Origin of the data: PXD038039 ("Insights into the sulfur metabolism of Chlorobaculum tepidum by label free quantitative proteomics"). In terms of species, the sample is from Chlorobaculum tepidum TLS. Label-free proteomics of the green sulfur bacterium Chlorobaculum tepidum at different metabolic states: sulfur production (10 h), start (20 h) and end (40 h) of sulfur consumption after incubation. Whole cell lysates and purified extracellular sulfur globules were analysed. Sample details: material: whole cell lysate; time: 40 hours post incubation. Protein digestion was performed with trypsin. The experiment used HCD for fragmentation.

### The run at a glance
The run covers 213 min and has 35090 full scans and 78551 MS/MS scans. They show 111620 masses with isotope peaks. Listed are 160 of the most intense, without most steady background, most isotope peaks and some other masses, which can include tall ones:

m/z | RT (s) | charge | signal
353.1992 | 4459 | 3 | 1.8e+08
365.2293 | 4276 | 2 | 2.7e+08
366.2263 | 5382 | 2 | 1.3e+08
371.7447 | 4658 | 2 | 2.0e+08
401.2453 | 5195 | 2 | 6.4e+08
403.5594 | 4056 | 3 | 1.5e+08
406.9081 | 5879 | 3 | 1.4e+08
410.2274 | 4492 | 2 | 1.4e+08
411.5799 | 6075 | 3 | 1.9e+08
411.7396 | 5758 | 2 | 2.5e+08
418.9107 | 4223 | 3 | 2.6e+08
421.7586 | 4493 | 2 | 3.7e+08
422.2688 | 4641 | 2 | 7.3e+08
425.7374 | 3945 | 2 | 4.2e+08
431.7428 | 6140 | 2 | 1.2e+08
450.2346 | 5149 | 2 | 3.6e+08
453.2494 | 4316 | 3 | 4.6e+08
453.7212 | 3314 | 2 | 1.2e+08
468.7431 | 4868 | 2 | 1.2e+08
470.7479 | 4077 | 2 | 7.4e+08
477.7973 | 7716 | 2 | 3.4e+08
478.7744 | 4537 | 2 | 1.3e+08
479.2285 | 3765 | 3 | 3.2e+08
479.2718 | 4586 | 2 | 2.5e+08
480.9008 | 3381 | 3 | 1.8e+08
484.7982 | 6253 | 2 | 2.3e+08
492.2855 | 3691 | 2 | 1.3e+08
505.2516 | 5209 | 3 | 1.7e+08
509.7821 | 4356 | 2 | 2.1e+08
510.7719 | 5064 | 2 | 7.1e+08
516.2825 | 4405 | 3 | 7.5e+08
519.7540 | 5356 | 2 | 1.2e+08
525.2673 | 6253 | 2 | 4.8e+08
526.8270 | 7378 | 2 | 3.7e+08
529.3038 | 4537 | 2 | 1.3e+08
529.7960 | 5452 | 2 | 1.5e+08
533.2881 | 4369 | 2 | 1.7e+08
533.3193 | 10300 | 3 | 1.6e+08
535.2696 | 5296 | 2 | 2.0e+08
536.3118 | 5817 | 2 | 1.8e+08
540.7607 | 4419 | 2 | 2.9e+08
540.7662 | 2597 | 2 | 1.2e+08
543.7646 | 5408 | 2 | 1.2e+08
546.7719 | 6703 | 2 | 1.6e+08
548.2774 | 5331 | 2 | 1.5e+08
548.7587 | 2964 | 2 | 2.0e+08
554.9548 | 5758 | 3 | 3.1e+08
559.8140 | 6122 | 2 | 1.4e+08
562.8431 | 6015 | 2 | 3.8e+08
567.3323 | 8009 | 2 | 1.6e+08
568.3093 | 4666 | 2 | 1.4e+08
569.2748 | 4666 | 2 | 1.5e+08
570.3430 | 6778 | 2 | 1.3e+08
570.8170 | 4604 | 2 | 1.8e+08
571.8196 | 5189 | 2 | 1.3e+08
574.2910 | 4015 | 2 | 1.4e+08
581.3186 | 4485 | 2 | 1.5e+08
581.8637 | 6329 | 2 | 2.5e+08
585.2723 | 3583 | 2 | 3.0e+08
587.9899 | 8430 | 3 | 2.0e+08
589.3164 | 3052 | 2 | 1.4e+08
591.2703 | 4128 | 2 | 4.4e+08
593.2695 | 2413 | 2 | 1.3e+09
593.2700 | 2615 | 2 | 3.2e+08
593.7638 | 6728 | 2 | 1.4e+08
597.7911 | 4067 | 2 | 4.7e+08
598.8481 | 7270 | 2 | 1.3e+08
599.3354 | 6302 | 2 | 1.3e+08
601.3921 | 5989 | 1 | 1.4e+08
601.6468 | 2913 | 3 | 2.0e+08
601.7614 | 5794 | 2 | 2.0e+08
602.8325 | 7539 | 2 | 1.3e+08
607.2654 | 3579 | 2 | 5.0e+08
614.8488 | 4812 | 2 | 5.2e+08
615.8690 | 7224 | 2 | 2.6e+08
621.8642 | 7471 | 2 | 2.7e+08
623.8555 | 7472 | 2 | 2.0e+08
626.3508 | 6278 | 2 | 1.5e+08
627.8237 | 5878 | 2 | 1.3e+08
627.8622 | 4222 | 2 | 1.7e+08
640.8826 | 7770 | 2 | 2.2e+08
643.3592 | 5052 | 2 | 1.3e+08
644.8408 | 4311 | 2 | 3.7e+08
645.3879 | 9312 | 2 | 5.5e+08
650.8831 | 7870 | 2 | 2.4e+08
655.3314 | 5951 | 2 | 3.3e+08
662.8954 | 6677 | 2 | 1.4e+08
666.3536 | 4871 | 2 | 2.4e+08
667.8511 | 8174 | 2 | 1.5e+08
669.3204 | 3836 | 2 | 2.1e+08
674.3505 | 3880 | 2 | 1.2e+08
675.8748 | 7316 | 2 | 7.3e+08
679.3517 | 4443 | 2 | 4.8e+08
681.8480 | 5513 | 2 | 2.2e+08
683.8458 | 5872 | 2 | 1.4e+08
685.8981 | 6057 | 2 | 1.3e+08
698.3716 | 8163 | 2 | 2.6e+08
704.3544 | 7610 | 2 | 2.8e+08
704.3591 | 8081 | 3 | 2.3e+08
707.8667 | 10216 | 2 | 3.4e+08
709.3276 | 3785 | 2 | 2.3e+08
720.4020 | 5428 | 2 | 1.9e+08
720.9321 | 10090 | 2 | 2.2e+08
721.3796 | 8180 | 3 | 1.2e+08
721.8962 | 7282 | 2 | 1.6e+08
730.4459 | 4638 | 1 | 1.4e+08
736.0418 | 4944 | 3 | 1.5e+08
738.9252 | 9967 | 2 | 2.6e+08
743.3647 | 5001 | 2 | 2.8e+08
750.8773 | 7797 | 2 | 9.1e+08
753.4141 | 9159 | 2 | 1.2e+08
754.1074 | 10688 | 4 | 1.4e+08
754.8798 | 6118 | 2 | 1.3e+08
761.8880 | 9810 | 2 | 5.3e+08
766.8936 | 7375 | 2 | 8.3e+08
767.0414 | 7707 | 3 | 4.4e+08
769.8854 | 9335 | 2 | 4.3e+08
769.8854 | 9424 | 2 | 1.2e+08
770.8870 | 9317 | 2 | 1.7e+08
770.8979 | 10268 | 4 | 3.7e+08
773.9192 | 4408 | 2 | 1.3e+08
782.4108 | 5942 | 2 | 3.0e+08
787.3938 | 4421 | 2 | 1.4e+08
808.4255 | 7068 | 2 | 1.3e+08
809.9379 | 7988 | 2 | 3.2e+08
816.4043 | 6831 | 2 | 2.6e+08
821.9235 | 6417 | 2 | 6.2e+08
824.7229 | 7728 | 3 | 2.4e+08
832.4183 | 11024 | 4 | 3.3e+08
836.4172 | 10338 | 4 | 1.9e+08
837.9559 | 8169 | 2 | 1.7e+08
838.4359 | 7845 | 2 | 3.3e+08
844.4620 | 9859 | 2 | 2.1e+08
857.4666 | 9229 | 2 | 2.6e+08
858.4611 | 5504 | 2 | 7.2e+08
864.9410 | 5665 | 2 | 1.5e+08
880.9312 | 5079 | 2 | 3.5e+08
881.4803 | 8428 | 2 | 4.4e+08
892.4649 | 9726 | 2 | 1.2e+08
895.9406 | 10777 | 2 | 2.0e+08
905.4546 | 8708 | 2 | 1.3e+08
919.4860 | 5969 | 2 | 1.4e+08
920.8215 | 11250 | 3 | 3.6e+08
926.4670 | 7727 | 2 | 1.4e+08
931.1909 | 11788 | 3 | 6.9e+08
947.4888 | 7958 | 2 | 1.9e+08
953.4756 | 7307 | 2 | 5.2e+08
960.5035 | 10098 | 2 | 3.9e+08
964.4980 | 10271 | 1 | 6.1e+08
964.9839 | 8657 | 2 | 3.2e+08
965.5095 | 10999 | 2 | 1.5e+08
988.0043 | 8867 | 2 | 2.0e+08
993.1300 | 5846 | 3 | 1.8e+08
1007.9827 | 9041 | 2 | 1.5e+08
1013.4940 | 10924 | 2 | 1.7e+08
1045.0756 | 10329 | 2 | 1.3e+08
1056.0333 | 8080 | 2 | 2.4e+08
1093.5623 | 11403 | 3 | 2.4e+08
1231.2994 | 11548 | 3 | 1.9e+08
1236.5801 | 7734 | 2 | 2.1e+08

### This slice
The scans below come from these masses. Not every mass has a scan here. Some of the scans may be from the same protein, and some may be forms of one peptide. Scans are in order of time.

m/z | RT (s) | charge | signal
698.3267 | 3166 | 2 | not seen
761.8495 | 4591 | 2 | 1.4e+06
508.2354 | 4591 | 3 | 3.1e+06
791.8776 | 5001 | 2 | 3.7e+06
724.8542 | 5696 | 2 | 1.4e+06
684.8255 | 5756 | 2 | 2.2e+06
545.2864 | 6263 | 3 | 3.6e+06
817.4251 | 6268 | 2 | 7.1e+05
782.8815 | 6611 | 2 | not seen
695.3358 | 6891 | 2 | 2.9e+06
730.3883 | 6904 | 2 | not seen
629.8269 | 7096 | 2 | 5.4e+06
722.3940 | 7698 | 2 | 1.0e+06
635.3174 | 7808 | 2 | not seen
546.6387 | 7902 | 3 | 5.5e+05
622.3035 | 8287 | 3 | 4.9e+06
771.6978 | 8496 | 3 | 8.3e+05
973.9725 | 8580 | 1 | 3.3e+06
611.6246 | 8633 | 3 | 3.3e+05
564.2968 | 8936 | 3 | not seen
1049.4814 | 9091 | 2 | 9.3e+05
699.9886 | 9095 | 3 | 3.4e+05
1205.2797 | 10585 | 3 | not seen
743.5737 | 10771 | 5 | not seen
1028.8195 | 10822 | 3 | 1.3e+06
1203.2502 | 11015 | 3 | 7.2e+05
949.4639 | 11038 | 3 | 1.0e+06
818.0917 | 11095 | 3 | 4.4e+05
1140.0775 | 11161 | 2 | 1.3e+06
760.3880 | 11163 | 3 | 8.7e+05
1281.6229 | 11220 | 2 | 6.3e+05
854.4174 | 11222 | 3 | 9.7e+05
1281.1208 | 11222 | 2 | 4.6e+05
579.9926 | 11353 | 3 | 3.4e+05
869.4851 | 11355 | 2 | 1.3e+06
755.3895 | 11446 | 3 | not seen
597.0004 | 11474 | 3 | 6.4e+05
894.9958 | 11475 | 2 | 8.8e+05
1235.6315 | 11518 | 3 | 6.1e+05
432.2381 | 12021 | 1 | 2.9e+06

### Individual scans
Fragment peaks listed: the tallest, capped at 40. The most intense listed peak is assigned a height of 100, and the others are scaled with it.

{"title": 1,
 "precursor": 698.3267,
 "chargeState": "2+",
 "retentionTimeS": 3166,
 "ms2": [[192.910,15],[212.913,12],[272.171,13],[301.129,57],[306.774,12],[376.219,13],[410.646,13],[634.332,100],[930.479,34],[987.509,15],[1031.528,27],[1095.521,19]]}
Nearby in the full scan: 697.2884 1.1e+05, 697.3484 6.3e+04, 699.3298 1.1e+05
Identified fragments:
272.171 → y2 +PR
1095.521 → y9
301.129 → b2 +YH
930.479 → y8-CH4SO
1031.528 → y9-CH4SO
Assignment: YHTM(ox)QGYQVPR
Estimated confidence: toss-up, 60%

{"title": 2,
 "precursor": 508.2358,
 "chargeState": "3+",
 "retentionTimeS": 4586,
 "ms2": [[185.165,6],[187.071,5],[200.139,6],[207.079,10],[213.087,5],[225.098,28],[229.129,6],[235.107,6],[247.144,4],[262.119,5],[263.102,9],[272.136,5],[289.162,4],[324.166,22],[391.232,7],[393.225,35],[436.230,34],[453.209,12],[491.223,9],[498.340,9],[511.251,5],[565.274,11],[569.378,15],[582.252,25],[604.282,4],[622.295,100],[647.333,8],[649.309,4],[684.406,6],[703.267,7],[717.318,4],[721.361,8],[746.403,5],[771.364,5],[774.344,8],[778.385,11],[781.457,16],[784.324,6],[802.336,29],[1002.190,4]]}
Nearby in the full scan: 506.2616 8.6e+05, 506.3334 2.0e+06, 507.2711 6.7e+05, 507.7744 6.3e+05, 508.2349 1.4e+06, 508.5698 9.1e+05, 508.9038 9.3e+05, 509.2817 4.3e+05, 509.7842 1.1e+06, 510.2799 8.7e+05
Identified fragments:
289.162 → y2 +NR
436.230 → y3 +F
565.274 → y4 +E
622.295 → y5 +G
721.361 → y6 +V
778.385 → y7 +G
225.098 → b2 +SH
324.166 → b3 +V
453.209 → b4 +E
582.252 → b5 +E
802.336 → b7 +YG
272.136 → y2-NH3
604.282 → y5-H2O
784.324 → b7-H2O
774.344 → a7
187.071 → int GE
262.119 → int FN
Assignment: SHVEEYGVGEFNR
Estimated confidence: near certain, 99%
Likely co-fragmented peptide: M(ox)SPDAPIIR [z=2] - y4 498.340, y5 569.378, y6 684.406, y7 781.457

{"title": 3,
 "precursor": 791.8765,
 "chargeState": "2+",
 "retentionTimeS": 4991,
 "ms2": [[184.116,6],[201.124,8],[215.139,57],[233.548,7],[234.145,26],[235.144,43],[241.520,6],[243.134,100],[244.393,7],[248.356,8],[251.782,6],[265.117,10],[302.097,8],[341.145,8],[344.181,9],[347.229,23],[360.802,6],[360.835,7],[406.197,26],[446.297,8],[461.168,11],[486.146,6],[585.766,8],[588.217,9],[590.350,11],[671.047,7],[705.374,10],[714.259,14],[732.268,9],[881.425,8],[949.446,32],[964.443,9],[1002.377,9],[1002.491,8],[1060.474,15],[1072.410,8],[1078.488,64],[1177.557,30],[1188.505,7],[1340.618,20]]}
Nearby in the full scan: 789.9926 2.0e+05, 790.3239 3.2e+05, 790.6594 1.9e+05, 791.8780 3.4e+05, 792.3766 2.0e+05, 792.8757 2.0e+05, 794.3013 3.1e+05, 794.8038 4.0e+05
Identified fragments:
234.145 → y2 +SK
347.229 → y3 +I
446.297 → y4 +V
590.350 → y6 +GS
705.374 → y7 +D
949.446 → y9 +DE
1078.488 → y10 +E
1177.557 → y11 +V
1340.618 → y12 +Y
243.134 → b2 +IE
406.197 → b3 +Y
1060.474 → y10-H2O
215.139 → a2
201.124 → int IS
302.097 → int EDG
Assignment: IEYVEDEDGSVISK
Estimated confidence: near certain, 99%

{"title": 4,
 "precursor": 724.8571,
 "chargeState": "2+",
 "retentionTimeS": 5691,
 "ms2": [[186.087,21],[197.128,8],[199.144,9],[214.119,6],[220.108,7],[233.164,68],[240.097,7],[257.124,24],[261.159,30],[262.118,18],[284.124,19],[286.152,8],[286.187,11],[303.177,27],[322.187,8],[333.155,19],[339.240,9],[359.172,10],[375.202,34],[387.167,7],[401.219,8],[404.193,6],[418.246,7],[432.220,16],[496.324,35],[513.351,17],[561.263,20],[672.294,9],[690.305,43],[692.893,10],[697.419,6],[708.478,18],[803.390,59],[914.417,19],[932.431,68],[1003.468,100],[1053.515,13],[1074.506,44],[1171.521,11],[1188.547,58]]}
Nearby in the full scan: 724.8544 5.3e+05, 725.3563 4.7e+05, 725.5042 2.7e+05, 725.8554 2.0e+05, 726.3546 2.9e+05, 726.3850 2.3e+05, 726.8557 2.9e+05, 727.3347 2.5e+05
Identified fragments:
303.177 → y2 +QR
432.220 → y3 +E
561.263 → y4 +E
690.305 → y5 +E
803.390 → y6 +I
932.431 → y7 +E
1003.468 → y8 +A
1074.506 → y9 +A
1188.547 → y10 +N
261.159 → b2 +LF
375.202 → b3 +N
286.152 → y2-NH3
672.294 → y5-H2O
914.417 → y7-H2O
1171.521 → y10-NH3
233.164 → a2
186.087 → int NA
257.124 → int NAA
262.118 → int FN
333.155 → int FNA
404.193 → int FNAA
Assignment: LFNAAEIEEEQR
Estimated confidence: near certain, 99%

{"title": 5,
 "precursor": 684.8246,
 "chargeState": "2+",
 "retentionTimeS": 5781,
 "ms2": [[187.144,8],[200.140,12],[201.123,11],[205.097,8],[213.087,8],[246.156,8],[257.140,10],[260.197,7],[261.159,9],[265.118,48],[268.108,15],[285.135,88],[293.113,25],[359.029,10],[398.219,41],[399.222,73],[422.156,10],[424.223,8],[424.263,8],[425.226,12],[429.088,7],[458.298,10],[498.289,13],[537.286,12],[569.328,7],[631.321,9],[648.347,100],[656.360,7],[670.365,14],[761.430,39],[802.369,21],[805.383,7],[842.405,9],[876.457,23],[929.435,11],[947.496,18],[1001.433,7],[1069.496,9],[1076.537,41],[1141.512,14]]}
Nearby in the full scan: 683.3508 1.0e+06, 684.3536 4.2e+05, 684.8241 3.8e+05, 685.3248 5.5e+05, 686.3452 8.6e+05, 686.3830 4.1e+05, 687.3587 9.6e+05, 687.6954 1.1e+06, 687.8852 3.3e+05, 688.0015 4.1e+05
Identified fragments:
648.347 → y5
761.430 → y6 +I
876.457 → y7 +D
947.496 → y8 +A
1076.537 → y9 +E
293.113 → b2 +YE
422.156 → b3 +E
631.321 → y5-NH3
265.118 → a2
Assignment: YEEADIPFTQR
Estimated confidence: near certain, 99%

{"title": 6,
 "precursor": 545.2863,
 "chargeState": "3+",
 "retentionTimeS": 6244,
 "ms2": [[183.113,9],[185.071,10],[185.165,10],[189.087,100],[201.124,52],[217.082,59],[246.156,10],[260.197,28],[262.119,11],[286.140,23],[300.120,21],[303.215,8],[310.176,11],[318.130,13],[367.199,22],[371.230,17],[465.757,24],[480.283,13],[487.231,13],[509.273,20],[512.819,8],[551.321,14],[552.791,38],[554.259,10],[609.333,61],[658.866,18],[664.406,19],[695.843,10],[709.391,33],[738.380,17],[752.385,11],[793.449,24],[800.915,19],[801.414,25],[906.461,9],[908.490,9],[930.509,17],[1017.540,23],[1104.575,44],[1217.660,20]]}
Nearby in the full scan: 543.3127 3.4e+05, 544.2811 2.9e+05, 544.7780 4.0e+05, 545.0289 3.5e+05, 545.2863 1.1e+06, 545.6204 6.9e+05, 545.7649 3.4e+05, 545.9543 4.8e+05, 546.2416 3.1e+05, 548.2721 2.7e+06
Identified fragments:
310.176 → y2 +YK
367.199 → y3 +G
480.283 → y4 +L
551.321 → y5 +A
664.406 → y6 +L
793.449 → y7 +E
930.509 → y8 +H
465.757 → y8++
1017.540 → y9 +S
509.273 → y9++
1104.575 → y10 +S
552.791 → y10++
1217.660 → y11 +L
609.333 → y11++
658.866 → y12++ +V
709.391 → y13++ +T
217.082 → b2 +SE
318.130 → b3 +T
300.120 → b3-H2O
189.087 → a2
183.113 → int TV-H2O
201.124 → int TV
Assignment: SETVLSSHELALGYK
Estimated confidence: near certain, 99%

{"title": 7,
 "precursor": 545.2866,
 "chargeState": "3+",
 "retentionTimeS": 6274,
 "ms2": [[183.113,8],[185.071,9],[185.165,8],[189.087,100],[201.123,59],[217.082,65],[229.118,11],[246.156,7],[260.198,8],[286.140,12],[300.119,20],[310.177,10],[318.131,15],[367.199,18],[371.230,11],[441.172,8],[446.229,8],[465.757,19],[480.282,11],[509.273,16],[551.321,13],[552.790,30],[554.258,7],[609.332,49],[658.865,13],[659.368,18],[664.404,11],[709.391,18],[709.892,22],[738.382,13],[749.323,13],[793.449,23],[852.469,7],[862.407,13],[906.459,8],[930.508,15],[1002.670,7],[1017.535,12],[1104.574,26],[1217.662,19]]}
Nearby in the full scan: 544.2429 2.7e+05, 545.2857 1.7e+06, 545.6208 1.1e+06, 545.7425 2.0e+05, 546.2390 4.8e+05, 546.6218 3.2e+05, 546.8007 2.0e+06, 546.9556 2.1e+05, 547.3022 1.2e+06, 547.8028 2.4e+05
Same precursor as scan 6. Shared peaks include that scan's y9, y9++, y10, y10++, y11, y11++, y12++ and y13++.
Identified fragments:
310.177 → y2 +YK
367.199 → y3 +G
480.282 → y4 +L
551.321 → y5 +A
664.404 → y6 +L
793.449 → y7 +E
930.508 → y8 +H
465.757 → y8++
1017.535 → y9 +S
509.273 → y9++
1104.574 → y10 +S
552.790 → y10++
1217.662 → y11 +L
609.332 → y11++
658.865 → y12++ +V
709.391 → y13++ +T
217.082 → b2 +SE
318.131 → b3 +T
300.119 → b3-H2O
189.087 → a2
183.113 → int TV-H2O
201.123 → int TV
441.172 → int SSHE
659.368 → y12++ M+1
709.892 → y13++ M+1
Assignment: SETVLSSHELALGYK
Estimated confidence: near certain, 99%

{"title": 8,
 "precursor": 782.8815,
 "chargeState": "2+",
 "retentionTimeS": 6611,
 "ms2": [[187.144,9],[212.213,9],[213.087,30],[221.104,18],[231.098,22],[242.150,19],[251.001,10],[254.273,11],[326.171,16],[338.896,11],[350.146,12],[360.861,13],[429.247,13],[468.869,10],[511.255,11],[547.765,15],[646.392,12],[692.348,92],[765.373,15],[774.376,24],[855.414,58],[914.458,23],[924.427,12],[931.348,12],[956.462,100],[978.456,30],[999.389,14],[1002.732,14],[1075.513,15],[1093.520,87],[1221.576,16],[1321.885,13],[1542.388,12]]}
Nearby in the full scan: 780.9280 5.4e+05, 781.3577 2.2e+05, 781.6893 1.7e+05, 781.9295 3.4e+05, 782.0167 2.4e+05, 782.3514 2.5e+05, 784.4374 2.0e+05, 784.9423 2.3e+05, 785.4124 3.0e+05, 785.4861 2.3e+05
Identified fragments:
692.348 → y5
855.414 → y6 +Y
956.462 → y7 +T
1093.520 → y8 +H
1221.576 → y9 +Q
231.098 → b2 +ET
1075.513 → y8-H2O
213.087 → b2-H2O
326.171 → b3-H2O
242.150 → int IQ
Assignment: ETIQHTYPFSWR
Estimated confidence: near certain, 99%

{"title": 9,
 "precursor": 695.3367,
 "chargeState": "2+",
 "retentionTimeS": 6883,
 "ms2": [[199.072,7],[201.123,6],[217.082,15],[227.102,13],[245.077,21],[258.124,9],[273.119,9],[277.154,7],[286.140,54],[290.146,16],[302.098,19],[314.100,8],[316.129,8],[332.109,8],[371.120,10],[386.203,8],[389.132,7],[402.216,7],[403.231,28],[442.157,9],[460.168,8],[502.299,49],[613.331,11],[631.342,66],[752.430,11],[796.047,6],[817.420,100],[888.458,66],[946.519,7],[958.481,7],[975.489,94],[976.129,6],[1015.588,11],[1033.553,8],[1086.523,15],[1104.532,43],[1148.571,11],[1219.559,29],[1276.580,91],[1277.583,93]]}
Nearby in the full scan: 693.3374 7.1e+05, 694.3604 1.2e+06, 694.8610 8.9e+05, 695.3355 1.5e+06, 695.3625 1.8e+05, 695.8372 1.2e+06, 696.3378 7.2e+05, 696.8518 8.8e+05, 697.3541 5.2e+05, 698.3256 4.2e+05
Identified fragments:
290.146 → y2 +DR
403.231 → y3 +I
502.299 → y4 +V
631.342 → y5 +E
817.420 → y6 +W
888.458 → y7 +A
975.489 → y8 +S
1104.532 → y9 +E
1219.559 → y10 +D
1276.580 → y11 +G
286.140 → b3 +IGD
273.119 → y2-NH3
386.203 → y3-NH3
613.331 → y5-H2O
1086.523 → y9-H2O
199.072 → int ES-H2O
217.082 → int ES
245.077 → int DE
258.124 → int AW
302.098 → int GDE
314.100 → int DES-H2O
316.129 → int WE
332.109 → int DES
389.132 → int GDES
1277.583 → y11 M+1
Assignment: IGDESAWEVIDR
Estimated confidence: near certain, 99%

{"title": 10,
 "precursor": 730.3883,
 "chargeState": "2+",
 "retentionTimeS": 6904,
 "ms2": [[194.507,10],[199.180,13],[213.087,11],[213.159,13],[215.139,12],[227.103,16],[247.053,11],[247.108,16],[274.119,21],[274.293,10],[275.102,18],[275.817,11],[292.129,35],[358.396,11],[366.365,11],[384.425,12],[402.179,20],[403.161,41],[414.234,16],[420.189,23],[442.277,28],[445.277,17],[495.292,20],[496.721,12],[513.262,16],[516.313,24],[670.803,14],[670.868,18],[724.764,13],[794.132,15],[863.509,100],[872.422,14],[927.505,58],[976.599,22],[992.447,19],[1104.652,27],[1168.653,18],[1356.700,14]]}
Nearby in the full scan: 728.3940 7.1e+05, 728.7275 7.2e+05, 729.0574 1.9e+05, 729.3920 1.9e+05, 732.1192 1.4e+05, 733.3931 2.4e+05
Identified fragments:
442.277 → y4
927.505 → y8
1168.653 → y10 +QL
292.129 → b2 +QY
420.189 → b3 +Q
863.509 → y8-CH4SO
976.599 → y9-CH4SO
1104.652 → y10-CH4SO
274.119 → b2-H2O
275.102 → b2-NH3
402.179 → b3-H2O
403.161 → b3-NH3
872.422 → b7-H2O
Assignment: QYQLPM(ox)LQPVAR
Estimated confidence: very likely, 90%

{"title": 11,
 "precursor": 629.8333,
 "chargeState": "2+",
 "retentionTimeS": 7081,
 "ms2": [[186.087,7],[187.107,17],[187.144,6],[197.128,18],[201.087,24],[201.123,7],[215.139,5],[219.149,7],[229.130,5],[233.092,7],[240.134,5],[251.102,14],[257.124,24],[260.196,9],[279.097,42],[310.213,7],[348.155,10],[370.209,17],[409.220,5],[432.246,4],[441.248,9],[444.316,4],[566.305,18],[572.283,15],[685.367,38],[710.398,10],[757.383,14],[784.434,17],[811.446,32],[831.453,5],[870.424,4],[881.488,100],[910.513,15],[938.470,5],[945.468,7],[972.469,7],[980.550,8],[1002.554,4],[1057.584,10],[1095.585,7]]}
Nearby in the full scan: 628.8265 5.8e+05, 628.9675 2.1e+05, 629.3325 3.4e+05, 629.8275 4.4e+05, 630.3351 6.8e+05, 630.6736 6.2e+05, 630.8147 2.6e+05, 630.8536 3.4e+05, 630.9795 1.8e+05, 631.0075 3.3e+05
Identified fragments:
409.220 → y3 +YAR
572.283 → y4 +Y
685.367 → y5 +I
784.434 → y6 +V
881.488 → y7 +P
441.248 → y7++
980.550 → y8 +V
1095.585 → y9 +D
279.097 → b2 +YD
229.130 → y2-NH3
251.102 → a2
197.128 → int VP
310.213 → int PVI
Assignment: YDVPVIYYAR
Estimated confidence: very likely, 90%

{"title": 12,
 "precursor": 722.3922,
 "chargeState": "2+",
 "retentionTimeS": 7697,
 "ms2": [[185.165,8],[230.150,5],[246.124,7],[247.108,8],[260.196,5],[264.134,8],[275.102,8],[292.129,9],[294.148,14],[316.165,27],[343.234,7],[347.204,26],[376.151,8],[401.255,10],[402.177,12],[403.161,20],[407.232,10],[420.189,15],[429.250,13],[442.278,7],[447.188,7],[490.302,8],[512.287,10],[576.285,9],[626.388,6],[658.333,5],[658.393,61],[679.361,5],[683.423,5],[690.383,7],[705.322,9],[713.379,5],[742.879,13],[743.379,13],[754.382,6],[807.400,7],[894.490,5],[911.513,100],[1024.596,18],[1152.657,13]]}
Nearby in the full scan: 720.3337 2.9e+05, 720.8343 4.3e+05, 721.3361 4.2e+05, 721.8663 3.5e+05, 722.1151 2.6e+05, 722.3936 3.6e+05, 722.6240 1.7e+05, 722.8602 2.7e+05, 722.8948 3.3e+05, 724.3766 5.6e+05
Compared with scan 10, this peptide measures about 15.99 Da lighter. Shared peaks include scan 10's b2, b3 and y4. Shifted by that mass: scan 10's y8 to 911.513, y10 to 1152.657.
Identified fragments:
442.278 → y4
683.423 → y6 +LQ
911.513 → y8 +PM
1024.596 → y9 +L
1152.657 → y10 +Q
292.129 → b2 +QY
420.189 → b3 +Q
894.490 → y8-NH3
275.102 → b2-NH3
402.177 → b3-H2O
403.161 → b3-NH3
264.134 → a2
Assignment: QYQLPMLQPVAR
Estimated confidence: very likely, 90%

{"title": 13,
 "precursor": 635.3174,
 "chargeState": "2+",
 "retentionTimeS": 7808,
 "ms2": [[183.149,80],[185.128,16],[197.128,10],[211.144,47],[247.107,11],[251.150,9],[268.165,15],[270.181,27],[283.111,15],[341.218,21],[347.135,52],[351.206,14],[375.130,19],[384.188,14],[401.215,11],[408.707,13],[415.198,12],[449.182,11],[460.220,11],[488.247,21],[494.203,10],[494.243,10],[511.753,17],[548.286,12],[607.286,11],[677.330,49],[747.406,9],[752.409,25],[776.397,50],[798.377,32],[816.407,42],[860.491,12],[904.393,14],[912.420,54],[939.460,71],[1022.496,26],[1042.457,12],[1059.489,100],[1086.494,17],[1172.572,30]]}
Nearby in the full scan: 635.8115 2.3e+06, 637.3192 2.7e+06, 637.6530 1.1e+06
Identified fragments:
401.215 → y3 +PER
488.247 → y4 +S
798.377 → y6 +YF
912.420 → y7 +N
1059.489 → y8 +F
1172.572 → y9 +L
211.144 → b2 +PL
384.188 → y3-NH3
1042.457 → y8-NH3
183.149 → a2
Assignment: PLFNYFSPER
Estimated confidence: near certain, 99%

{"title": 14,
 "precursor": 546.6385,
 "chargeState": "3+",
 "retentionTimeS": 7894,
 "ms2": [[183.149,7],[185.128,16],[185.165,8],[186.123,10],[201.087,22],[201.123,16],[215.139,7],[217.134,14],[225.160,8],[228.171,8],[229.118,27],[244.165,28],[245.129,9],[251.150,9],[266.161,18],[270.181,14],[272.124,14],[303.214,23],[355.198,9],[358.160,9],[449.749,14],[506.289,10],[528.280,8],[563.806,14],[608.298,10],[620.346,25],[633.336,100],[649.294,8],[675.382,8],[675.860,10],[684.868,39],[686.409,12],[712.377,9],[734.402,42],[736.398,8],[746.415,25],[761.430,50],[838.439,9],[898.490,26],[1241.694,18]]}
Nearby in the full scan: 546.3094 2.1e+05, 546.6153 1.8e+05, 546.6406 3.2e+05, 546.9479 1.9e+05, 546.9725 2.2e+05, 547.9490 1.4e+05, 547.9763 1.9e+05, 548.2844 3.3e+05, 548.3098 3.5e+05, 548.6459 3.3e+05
Identified fragments:
633.336 → y5
761.430 → y6 +K
898.490 → y7 +H
449.749 → y7++
506.289 → y8++ +L
563.806 → y9++ +D
620.346 → y10++ +L
684.868 → y11++ +E
734.402 → y12++ +V
270.181 → b3 +GLV
675.860 → y11-H2O++
201.123 → int VE-CO
217.134 → int PF-CO
229.118 → int VE
245.129 → int PF
251.150 → int LH
266.161 → int HK
358.160 → int ELD
Assignment: GLVELDLHKPFVDR
Estimated confidence: near certain, 99%

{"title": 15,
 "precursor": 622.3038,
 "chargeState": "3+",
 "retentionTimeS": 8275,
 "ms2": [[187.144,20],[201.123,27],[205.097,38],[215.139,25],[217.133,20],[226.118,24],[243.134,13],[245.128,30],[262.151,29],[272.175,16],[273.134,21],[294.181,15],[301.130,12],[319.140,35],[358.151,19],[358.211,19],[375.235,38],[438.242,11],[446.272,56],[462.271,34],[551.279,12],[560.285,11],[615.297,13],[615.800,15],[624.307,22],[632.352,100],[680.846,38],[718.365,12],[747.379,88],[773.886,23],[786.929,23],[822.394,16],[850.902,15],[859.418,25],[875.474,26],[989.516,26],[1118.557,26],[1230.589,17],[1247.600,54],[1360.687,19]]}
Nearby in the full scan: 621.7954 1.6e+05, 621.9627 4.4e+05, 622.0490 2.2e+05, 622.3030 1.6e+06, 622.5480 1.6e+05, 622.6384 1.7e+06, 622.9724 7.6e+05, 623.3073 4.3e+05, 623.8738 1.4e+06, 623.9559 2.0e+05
Identified fragments:
262.151 → y2 +SR
375.235 → y3 +L
446.272 → y4 +A
632.352 → y5 +W
747.379 → y6 +D
875.474 → y7 +K
438.242 → y7++
989.516 → y8 +N
1118.557 → y9 +E
1247.600 → y10 +E
624.307 → y10++
1360.687 → y11 +L
680.846 → y11++
773.886 → y12++ +W
859.418 → y14++ +GN
205.097 → b2 +FG
319.140 → b3 +N
245.128 → y2-NH3
358.211 → y3-NH3
615.297 → y10-H2O++
822.394 → y13-NH3++
850.902 → y14-NH3++
301.130 → b3-H2O
201.123 → int LS
215.139 → int LE-CO
243.134 → int LE
358.151 → int GNW
615.800 → y10-H2O++ M+1
Assignment: FGNWLEENKDWALSR
Estimated confidence: near certain, 99%

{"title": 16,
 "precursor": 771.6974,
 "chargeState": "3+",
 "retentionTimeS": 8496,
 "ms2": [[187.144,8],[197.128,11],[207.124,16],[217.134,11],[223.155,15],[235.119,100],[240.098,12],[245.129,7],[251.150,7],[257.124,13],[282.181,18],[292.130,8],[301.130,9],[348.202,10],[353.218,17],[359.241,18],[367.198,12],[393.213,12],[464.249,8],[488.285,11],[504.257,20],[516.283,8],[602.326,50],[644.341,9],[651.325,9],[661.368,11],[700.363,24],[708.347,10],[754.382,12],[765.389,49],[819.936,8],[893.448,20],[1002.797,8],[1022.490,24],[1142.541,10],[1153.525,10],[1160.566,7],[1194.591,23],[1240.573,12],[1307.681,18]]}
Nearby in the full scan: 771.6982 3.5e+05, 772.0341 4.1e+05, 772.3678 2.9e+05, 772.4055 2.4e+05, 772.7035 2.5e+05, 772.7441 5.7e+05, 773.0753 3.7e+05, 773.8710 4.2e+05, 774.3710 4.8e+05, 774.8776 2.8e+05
Identified fragments:
359.241 → y3 +AIR
602.326 → y6 +GAD
765.389 → y7 +Y
893.448 → y8 +Q
1022.490 → y9 +E
1153.525 → y10 +M
1240.573 → y11 +S
700.363 → b7
1160.566 → b11
1142.541 → b11-H2O
292.130 → int YGA
Assignment: SKGNVVDPFESMEQYGADAIR
Estimated confidence: very likely, 90%

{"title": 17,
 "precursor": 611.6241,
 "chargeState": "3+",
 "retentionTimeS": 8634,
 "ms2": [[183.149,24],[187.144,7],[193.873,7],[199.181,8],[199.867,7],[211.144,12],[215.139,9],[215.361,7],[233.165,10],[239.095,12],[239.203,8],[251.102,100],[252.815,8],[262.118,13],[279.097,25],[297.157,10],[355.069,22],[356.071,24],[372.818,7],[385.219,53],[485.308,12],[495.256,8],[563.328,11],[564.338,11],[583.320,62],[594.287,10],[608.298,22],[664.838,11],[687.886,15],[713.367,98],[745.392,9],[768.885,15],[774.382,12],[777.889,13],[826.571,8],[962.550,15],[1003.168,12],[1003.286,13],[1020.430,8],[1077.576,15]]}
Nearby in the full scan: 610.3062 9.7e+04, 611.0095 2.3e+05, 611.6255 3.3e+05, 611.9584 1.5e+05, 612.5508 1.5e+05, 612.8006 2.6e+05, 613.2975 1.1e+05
Identified fragments:
608.298 → y9++
664.838 → y10++ +L
713.367 → y11++ +P
777.889 → y12++ +E
279.097 → b2 +DY
774.382 → y6-NH3
768.885 → y12-H2O++
251.102 → a2
Assignment: DYEPLFNYFSPERR
Estimated confidence: very likely, 90%

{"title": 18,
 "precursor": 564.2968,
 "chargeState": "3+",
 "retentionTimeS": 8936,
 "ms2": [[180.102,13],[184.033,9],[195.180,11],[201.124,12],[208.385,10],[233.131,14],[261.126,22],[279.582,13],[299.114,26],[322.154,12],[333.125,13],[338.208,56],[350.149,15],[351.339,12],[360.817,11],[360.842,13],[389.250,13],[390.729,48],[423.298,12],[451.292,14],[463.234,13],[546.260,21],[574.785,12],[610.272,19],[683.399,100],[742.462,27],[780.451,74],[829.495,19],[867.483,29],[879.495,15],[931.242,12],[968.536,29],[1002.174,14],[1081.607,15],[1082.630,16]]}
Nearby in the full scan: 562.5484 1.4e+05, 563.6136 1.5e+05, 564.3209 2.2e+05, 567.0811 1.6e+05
Identified fragments:
683.399 → y5
780.451 → y6 +P
390.729 → y6++
867.483 → y7 +S
968.536 → y8 +T
1081.607 → y9 +I
350.149 → b2 +WY
463.234 → b3 +L
610.272 → b4 +M(ox)
322.154 → a2
233.131 → int LM(ox)-CO
261.126 → int LM(ox)
Assignment: WYLM(ox)ITSPPWRPK
Estimated confidence: near certain, 99%

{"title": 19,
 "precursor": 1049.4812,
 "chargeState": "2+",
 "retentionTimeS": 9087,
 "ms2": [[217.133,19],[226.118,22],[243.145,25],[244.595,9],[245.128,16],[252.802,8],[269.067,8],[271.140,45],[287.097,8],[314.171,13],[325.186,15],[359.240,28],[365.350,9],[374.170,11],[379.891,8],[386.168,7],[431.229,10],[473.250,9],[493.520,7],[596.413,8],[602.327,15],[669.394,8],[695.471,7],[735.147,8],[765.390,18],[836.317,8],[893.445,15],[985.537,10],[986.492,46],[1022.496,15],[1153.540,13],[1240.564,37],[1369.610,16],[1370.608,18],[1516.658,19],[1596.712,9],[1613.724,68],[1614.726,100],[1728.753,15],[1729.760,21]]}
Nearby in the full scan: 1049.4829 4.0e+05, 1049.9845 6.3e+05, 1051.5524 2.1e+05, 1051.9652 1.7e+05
Relative to scan 16, this peptide measures about 215.12 Da lighter. The peaks in common include that scan's y3, y6, y7, y8, y9, y10 and y11.
Identified fragments:
359.240 → y3 +AIR
602.327 → y6 +GAD
765.390 → y7 +Y
893.445 → y8 +Q
1022.496 → y9 +E
1153.540 → y10 +M
1240.564 → y11 +S
1369.610 → y12 +E
1516.658 → y13 +F
1613.724 → y14 +P
1728.753 → y15 +D
271.140 → b3 +GNV
1596.712 → y14-NH3
243.145 → a3
217.133 → int PF-CO
245.128 → int PF
314.171 → int VVD
374.170 → int PFE
1370.608 → y12 M+1
1614.726 → y14 M+1
1729.760 → y15 M+1
Assignment: GNVVDPFESMEQYGADAIR
Estimated confidence: near certain, 99%

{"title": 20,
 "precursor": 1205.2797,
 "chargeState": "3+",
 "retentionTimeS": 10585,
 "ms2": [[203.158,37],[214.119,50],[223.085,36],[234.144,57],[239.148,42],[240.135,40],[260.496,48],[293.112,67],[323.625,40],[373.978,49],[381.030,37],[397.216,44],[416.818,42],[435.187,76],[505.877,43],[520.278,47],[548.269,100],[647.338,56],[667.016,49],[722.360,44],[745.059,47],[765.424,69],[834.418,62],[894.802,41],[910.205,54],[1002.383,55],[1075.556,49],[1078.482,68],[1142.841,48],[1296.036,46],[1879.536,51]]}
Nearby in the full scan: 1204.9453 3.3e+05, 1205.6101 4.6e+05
Identified fragments:
234.144 → y2 +SK
834.418 → y8
1078.482 → y10 +ED
435.187 → b4
548.269 → b5 +L
647.338 → b6 +V
1075.556 → b10
520.278 → a5
Assignment: AAYELVSDIIKEEVNVQKIEYVEDEDGSVISK as its M+2 isotope
Estimated confidence: toss-up, 55%

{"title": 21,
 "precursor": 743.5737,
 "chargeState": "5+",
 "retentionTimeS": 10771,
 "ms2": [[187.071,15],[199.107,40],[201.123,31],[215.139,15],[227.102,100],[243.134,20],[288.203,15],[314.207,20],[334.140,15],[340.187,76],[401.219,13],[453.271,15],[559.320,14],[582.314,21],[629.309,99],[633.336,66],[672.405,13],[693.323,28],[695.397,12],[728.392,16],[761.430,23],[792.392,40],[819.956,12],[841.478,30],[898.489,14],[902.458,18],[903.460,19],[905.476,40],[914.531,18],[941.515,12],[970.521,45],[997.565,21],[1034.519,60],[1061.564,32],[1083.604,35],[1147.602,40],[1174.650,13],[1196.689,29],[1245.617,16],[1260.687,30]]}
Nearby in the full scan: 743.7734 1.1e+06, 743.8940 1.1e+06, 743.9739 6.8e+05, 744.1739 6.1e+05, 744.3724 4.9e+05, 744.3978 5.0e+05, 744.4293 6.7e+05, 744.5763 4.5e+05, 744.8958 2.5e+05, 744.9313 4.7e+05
Relative to scan 14, the neutral mass is about 2075.94 Da heavier. Shared peaks include that scan's y5, y6 and y7.
Identified fragments:
633.336 → y5
761.430 → y6 +K
898.489 → y7 +H
997.565 → y17++
187.071 → b2 +EG
334.140 → b3 +F
Assignment: EGFIEIDGEEMNLGDALDKGLVELDLHKPFVDR
Estimated confidence: toss-up, 60%
Likely co-fragmented peptide: TVLIM(ox)ELINNIAK [z=2] - b2 201.123, b3 314.207, y5 559.320, y6 672.405, y8 914.531, y9 1061.564, y10 1174.650

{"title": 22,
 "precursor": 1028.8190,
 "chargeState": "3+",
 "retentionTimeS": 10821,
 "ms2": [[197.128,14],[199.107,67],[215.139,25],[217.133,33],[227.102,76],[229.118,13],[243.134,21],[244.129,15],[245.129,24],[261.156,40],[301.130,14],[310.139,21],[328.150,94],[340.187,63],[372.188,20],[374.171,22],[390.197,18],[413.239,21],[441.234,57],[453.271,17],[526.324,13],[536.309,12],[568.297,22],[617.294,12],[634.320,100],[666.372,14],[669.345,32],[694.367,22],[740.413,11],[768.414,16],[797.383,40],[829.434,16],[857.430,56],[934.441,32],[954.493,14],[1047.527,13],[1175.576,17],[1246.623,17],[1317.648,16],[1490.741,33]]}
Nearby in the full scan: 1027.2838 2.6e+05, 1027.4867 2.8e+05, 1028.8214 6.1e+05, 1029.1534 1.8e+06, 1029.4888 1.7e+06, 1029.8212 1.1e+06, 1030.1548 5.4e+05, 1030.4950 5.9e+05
Identified fragments:
261.156 → y2 +NK
390.197 → y3 +E
634.320 → y5 +PF
797.383 → y6 +Y
934.441 → y7 +H
1047.527 → y8 +L
1175.576 → y9 +Q
1246.623 → y10 +A
1490.741 → y12 +PF
199.107 → b2 +TP
328.150 → b3 +E
441.234 → b4 +L
669.345 → b6 +ID
768.414 → b7 +V
954.493 → b8 +W
244.129 → y2-NH3
372.188 → y3-H2O
617.294 → y5-NH3
310.139 → b3-H2O
536.309 → b5-H2O
413.239 → a4
215.139 → int EL-CO
217.133 → int PF-CO
227.102 → int PE
229.118 → int ID
243.134 → int EL
245.129 → int PF
301.130 → int HY
340.187 → int PEL
374.171 → int PFE
453.271 → int PELI
568.297 → int PELID
694.367 → int PFAQLH
Assignment: TPELIDVWFDSGSM(ox)PFAQLHYPFENK
Estimated confidence: near certain, 99%

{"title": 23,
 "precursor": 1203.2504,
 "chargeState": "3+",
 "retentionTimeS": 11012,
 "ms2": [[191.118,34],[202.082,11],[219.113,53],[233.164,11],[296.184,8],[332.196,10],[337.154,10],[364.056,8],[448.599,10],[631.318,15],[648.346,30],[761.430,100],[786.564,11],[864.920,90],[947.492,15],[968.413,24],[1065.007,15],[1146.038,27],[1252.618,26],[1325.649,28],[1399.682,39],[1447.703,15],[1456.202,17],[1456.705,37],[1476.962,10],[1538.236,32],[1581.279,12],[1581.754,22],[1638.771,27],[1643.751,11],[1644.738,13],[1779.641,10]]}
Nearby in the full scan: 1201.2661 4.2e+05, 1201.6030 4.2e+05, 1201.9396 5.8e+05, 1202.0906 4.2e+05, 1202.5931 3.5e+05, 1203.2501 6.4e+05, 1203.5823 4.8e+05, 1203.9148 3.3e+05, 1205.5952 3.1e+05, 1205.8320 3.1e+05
Identified fragments:
648.346 → y5
761.430 → y6 +I
947.492 → y8 +AD
864.920 → y14++
1065.007 → y18++
1252.618 → y21++ +VLY
1399.682 → y23++ +FF
1456.705 → y24++ +N
1538.236 → y25++ +Y
1581.754 → y26++ +S
1638.771 → y27++ +N
219.113 → b2 +AF
332.196 → b3 +I
631.318 → y5-NH3
1447.703 → y24-H2O++
1644.738 → b28-NH3++
191.118 → a2
202.082 → int NS
Assignment: AFINSYNFFVLYAN(deam)VDGFRYEEADIPFTQR
Estimated confidence: toss-up, 40%
Could also be: AFINSYN(deam)FFVLYANVDGFRYEEADIPFTQR (toss-up, 40%); AFINSYNFFVLYANVDGFRYEEADIPFTQR as its M+1 isotope (long shot, 10%)

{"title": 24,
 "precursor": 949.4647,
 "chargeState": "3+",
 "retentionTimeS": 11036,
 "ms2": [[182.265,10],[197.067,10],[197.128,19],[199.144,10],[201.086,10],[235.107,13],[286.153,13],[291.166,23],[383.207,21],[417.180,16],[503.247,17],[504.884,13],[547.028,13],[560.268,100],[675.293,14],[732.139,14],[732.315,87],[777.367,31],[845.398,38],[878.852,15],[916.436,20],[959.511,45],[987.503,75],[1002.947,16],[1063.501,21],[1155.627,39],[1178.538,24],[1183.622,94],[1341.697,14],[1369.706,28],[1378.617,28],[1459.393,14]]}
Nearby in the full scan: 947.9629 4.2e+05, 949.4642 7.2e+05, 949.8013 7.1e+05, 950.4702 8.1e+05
Identified fragments:
291.166 → y3 +SGK
503.247 → y5 +PD
560.268 → y6 +G
675.293 → y7 +D
732.315 → y8 +G
845.398 → y9 +I
916.436 → y10 +A
1063.501 → y11 +F
1178.538 → y12 +D
1378.617 → y14 +AE
286.153 → b2 +ER
777.367 → b6
987.503 → b8 +PL
1183.622 → b10 +PV
1369.706 → b11 +W
959.511 → a8
1155.627 → a10
197.128 → int PV
201.086 → int AE
383.207 → int PVW
Assignment: ERFWGTPLPVWVAEDFAIGDGPDSGK
Estimated confidence: near certain, 99%

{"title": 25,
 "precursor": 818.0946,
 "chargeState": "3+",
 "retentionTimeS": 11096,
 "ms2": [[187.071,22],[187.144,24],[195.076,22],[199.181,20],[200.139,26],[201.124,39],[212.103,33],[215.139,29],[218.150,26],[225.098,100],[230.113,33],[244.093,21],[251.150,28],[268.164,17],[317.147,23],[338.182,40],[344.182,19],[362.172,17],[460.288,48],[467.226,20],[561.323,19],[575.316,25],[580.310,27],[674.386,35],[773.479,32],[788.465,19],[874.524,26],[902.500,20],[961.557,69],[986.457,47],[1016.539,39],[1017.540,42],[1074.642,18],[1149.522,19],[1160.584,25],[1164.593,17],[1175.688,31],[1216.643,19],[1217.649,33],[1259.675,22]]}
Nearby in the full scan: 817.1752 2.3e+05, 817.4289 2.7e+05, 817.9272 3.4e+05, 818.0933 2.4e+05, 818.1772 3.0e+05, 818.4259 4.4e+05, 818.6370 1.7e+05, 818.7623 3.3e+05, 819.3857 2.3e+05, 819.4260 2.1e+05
Identified fragments:
218.150 → y2 +AK
561.323 → y5 +ETL
773.479 → y7 +VL
874.524 → y8 +T
961.557 → y9 +S
1074.642 → y10 +L
1175.688 → y11 +T
187.071 → b2 +GE
986.457 → b10
1149.522 → b11 +Y
200.139 → y2-H2O
201.124 → y2-NH3
344.182 → int LET
Assignment: GEMGPDKLSAYQTLSTVLETLAK
Estimated confidence: very likely, 90%

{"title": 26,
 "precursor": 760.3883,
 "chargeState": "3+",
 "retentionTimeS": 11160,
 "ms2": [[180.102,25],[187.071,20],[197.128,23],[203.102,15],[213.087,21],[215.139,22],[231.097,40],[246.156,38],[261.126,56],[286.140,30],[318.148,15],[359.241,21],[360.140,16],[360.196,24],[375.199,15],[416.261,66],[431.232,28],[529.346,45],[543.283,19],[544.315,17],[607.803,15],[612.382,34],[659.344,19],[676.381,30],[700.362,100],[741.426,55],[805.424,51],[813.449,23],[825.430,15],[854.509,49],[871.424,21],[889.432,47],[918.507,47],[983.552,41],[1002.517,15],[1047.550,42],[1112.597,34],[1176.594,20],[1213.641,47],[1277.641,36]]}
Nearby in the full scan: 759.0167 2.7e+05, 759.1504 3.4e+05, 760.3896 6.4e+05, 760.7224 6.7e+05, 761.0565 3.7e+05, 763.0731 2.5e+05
Identified fragments:
246.156 → y2 +AR
359.241 → y3 +L
416.261 → y4 +G
529.346 → y5 +L
676.381 → y6 +M(ox)
805.424 → y7 +E
918.507 → y8 +L
1047.550 → y9 +E
1176.594 → y10 +E
1277.641 → y11 +T
261.126 → b2 +IM(ox)
360.196 → b3 +V
431.232 → b4 +A
544.315 → b5 +L
659.344 → b6 +D
889.432 → b8 +TE
1002.517 → b9 +I
612.382 → y6-CH4SO
741.426 → y7-CH4SO
854.509 → y8-CH4SO
983.552 → y9-CH4SO
1112.597 → y10-CH4SO
1213.641 → y11-CH4SO
197.128 → b2-CH4SO
825.430 → b8-CH4SO
871.424 → b8-H2O
203.102 → int TE-CO
213.087 → int TE-H2O
215.139 → int IT
231.097 → int TE
318.148 → int M(ox)VA
360.140 → int TEE
Assignment: IM(ox)VALDTEITEELEM(ox)LGLAR
Estimated confidence: near certain, 99%

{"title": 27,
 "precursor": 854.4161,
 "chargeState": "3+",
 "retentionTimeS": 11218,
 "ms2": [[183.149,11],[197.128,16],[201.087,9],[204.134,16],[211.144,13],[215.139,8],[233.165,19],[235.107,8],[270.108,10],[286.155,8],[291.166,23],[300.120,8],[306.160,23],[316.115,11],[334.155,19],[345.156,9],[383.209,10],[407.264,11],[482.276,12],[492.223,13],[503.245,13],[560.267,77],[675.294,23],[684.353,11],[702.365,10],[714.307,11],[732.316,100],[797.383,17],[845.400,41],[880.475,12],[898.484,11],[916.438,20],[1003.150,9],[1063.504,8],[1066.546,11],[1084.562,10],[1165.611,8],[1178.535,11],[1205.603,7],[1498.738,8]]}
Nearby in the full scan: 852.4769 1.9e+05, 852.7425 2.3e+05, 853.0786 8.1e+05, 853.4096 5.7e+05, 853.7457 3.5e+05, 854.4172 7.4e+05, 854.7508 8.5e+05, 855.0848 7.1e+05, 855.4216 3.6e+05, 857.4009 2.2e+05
Against scan 24, the neutral mass is about 285.15 Da lighter. The peaks in common include scan 24's y5, y6, y7, y8, y9, y10, y11 and y12. Shifted by that mass: that scan's b6 to 492.223 (b4 here), b8 to 702.365 (b6 here), b10 to 898.484 (b8 here), b11 to 1084.562 (b9 here).
Identified fragments:
204.134 → y2 +GK
291.166 → y3 +S
503.245 → y5 +PD
560.267 → y6 +G
675.294 → y7 +D
732.316 → y8 +G
845.400 → y9 +I
916.438 → y10 +A
1063.504 → y11 +F
1178.535 → y12 +D
334.155 → b2 +FW
492.223 → b4 +GT
702.365 → b6 +PL
898.484 → b8 +PV
1084.562 → b9 +W
1498.738 → b13
714.307 → y8-H2O
684.353 → b6-H2O
880.475 → b8-H2O
1066.546 → b9-H2O
1165.611 → b10-H2O
306.160 → a2
183.149 → int PL-CO
197.128 → int PV
201.087 → int AE
211.144 → int PL
270.108 → int DGP
286.155 → int VW
300.120 → int PDS
316.115 → int AED
345.156 → int WGT
383.209 → int PVW
407.264 → int PLPV
482.276 → int PVWV
Assignment: FWGTPLPVWVAEDFAIGDGPDSGK
Estimated confidence: near certain, 99%

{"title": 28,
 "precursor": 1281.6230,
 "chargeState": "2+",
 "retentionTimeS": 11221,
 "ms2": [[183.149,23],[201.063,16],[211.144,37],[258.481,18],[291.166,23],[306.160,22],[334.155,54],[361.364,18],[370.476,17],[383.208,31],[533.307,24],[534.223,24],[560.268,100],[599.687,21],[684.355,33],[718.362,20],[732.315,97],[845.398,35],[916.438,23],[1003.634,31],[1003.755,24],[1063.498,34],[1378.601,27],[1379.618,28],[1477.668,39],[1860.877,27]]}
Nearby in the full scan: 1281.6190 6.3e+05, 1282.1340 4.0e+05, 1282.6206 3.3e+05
Identified fragments:
291.166 → y3 +SGK
560.268 → y6 +GPD
732.315 → y8 +GD
845.398 → y9 +I
916.438 → y10 +A
1063.498 → y11 +F
1378.601 → y14 +AED
1477.668 → y15 +V
334.155 → b2 +FW
684.355 → b6-H2O
306.160 → a2
183.149 → int PL-CO
211.144 → int PL
383.208 → int PVW
Assignment: FWGTPLPVWVAEDFAIGDGPDSGK as its M+1 isotope
Estimated confidence: very likely, 90%

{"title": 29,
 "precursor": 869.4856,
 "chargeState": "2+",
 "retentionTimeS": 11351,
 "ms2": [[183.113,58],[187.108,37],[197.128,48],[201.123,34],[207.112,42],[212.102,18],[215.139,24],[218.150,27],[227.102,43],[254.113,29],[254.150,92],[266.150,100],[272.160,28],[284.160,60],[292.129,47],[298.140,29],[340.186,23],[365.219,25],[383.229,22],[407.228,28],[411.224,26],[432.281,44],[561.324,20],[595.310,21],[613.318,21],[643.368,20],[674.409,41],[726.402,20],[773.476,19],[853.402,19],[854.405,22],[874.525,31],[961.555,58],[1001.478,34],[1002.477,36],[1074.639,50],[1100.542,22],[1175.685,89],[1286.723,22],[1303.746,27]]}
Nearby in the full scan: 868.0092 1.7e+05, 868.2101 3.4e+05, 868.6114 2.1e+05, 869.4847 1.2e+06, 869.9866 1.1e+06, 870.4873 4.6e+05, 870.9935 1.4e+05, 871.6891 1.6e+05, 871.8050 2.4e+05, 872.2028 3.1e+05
Against scan 25, the neutral mass is about 714.31 Da lighter. Shared peaks include scan 25's y2, y5, y7, y8, y9, y10 and y11. Moved by the same mass: scan 25's b10 to 272.160 (b3 here).
Identified fragments:
218.150 → y2 +AK
432.281 → y4 +TL
561.324 → y5 +E
674.409 → y6 +L
773.476 → y7 +V
874.525 → y8 +T
961.555 → y9 +S
1074.639 → y10 +L
1175.685 → y11 +T
1303.746 → y12 +Q
201.123 → b2 +LS
272.160 → b3 +A
1286.723 → y12-NH3
643.368 → y12-H2O++
183.113 → b2-H2O
254.150 → b3-H2O
197.128 → int TL-H2O
215.139 → int TL
292.129 → int YQ
Assignment: LSAYQTLSTVLETLAK
Estimated confidence: near certain, 99%

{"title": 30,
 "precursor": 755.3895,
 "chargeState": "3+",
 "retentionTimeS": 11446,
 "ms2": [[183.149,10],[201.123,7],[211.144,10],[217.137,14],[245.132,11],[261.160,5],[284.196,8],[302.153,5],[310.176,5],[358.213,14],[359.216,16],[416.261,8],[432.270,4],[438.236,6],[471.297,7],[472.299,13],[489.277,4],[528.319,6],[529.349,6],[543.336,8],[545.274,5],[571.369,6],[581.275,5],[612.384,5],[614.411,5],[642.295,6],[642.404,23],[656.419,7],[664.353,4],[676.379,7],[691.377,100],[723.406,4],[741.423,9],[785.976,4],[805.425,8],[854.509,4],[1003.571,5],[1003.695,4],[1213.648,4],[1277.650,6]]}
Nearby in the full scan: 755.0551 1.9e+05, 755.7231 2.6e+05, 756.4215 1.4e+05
Identified fragments:
416.261 → y4
529.349 → y5 +L
676.379 → y6 +M(ox)
805.425 → y7 +E
1277.650 → y11
245.132 → b2 +IM
528.319 → b5 +VAL
612.384 → y6-CH4SO
741.423 → y7-CH4SO
854.509 → y8-CH4SO
1213.648 → y11-CH4SO
217.137 → a2
Assignment: IMVALDTEITEELEM(ox)LGLAR as its M+1 isotope
Estimated confidence: very likely, 90%

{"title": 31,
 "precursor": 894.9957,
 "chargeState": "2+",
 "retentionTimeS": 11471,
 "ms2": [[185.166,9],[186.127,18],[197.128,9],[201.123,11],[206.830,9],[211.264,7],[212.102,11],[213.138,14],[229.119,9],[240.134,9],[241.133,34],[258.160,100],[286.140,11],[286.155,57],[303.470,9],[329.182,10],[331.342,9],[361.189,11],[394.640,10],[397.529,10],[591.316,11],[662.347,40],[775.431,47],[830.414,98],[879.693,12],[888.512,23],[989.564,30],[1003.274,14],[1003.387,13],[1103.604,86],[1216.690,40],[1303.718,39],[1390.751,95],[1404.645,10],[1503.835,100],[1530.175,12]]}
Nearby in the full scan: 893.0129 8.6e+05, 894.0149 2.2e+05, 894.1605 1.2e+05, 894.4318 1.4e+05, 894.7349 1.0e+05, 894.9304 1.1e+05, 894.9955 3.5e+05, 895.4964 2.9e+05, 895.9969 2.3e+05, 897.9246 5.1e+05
Identified fragments:
591.316 → y5
662.347 → y6 +A
775.431 → y7 +I
888.512 → y8 +L
989.564 → y9 +T
1103.604 → y10 +N
1216.690 → y11 +L
1303.718 → y12 +S
1390.751 → y13 +S
1503.835 → y14 +L
286.155 → b2 +WV
258.160 → a2
201.123 → int LS
229.119 → int EV
329.182 → int LNT
Assignment: WVLSSLNTLIAEVTSR
Estimated confidence: near certain, 99%

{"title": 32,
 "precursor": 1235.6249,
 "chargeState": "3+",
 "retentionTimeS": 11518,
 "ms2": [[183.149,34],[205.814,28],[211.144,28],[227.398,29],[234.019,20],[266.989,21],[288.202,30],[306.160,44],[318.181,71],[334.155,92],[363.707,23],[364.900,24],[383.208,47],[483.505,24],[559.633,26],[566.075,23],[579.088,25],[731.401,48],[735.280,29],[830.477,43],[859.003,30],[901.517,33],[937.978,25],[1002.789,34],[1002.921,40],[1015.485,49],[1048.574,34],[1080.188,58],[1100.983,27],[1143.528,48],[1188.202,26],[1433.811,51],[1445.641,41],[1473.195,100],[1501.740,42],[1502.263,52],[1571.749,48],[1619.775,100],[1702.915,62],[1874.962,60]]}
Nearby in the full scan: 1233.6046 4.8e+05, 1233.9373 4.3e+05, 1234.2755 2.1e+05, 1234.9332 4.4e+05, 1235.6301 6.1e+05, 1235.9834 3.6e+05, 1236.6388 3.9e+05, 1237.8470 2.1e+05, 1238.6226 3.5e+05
Identified fragments:
288.202 → y2 +LR
731.401 → y7
830.477 → y8 +V
901.517 → y9 +A
1048.574 → y10 +F
1433.811 → y14
1702.915 → y17 +GPD
1874.962 → y19 +GD
937.978 → y19++
1501.740 → y29++
334.155 → b2 +FW
306.160 → a2
318.181 → int FAV
383.208 → int PVW
Assignment: FWGTPLPVWVAEDFAIGDGPDSGKLFAVGSVAELR as its M+1 isotope
Estimated confidence: very likely, 90%

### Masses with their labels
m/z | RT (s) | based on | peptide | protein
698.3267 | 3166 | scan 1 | YHTM(ox)QGYQVPR (uncertain) | ileS, if the peptide is right
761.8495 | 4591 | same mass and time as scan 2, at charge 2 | SHVEEYGVGEFNR | ileS
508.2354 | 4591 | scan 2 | SHVEEYGVGEFNR | ileS
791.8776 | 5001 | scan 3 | IEYVEDEDGSVISK | ileS
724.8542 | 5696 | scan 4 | LFNAAEIEEEQR | ileS
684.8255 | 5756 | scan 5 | YEEADIPFTQR | ileS
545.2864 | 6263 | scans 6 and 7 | SETVLSSHELALGYK | ileS
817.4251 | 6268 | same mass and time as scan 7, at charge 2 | SETVLSSHELALGYK | ileS
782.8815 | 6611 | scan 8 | ETIQHTYPFSWR | ileS
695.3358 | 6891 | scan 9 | IGDESAWEVIDR | ileS
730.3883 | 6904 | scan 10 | QYQLPM(ox)LQPVAR | ileS
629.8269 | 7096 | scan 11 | YDVPVIYYAR | ileS
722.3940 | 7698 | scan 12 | QYQLPMLQPVAR | ileS
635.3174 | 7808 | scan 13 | PLFNYFSPER | ileS
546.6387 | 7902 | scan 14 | GLVELDLHKPFVDR | ileS
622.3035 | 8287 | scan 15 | FGNWLEENKDWALSR | ileS
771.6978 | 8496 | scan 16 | SKGNVVDPFESMEQYGADAIR | ileS
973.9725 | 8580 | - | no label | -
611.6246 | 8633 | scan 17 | DYEPLFNYFSPERR | ileS
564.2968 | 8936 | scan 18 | WYLM(ox)ITSPPWRPK | ileS
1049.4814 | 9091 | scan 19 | GNVVDPFESMEQYGADAIR | ileS
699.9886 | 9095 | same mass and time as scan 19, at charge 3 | GNVVDPFESMEQYGADAIR | ileS
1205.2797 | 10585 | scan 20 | AAYELVSDIIKEEVNVQKIEYVEDEDGSVISK as its M+2 isotope (uncertain) | ileS, if the peptide is right
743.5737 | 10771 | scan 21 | EGFIEIDGEEMNLGDALDKGLVELDLHKPFVDR (uncertain) | ileS, if the peptide is right
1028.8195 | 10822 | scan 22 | TPELIDVWFDSGSM(ox)PFAQLHYPFENK | ileS
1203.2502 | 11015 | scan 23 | AFINSYNFFVLYAN(deam)VDGFRYEEADIPFTQR (uncertain) | ileS
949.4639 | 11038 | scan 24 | ERFWGTPLPVWVAEDFAIGDGPDSGK | ileS
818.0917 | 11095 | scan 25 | GEMGPDKLSAYQTLSTVLETLAK | ileS
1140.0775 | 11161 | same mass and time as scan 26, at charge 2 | IM(ox)VALDTEITEELEM(ox)LGLAR | ileS
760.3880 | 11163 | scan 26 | IM(ox)VALDTEITEELEM(ox)LGLAR | ileS
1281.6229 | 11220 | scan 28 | FWGTPLPVWVAEDFAIGDGPDSGK as its M+1 isotope | ileS
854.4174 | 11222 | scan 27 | FWGTPLPVWVAEDFAIGDGPDSGK | ileS
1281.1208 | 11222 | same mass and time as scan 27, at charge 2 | FWGTPLPVWVAEDFAIGDGPDSGK | ileS
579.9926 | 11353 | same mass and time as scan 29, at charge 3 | LSAYQTLSTVLETLAK | ileS
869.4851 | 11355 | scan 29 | LSAYQTLSTVLETLAK | ileS
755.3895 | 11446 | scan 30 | IMVALDTEITEELEM(ox)LGLAR as its M+1 isotope | ileS
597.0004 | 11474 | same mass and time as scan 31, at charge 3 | WVLSSLNTLIAEVTSR | ileS
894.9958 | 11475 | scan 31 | WVLSSLNTLIAEVTSR | ileS
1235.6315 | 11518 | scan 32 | FWGTPLPVWVAEDFAIGDGPDSGKLFAVGSVAELR as its M+1 isotope | ileS
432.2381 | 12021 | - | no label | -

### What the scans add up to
- Scans 2, 3, 4, 5, 6, 7, 8, 9, 10, 11, 12, 13, 14, 15, 16, 17, 18, 19, 22, 23, 24, 25, 26, 27, 28, 29, 30, 31 and 32: 25 peptides of Isoleucine--tRNA ligase (ileS, Q8KFL5). These scans cover residues 109-121, 192-206, 276-287, 297-310, 345-356, 393-414, 447-498, 518-531, 544-569, 628-673, 678-707, 713-728, 764-786, 893-906 and 983-1002 of its 1084 residues. Scans 1, 20 and 21 may belong here too.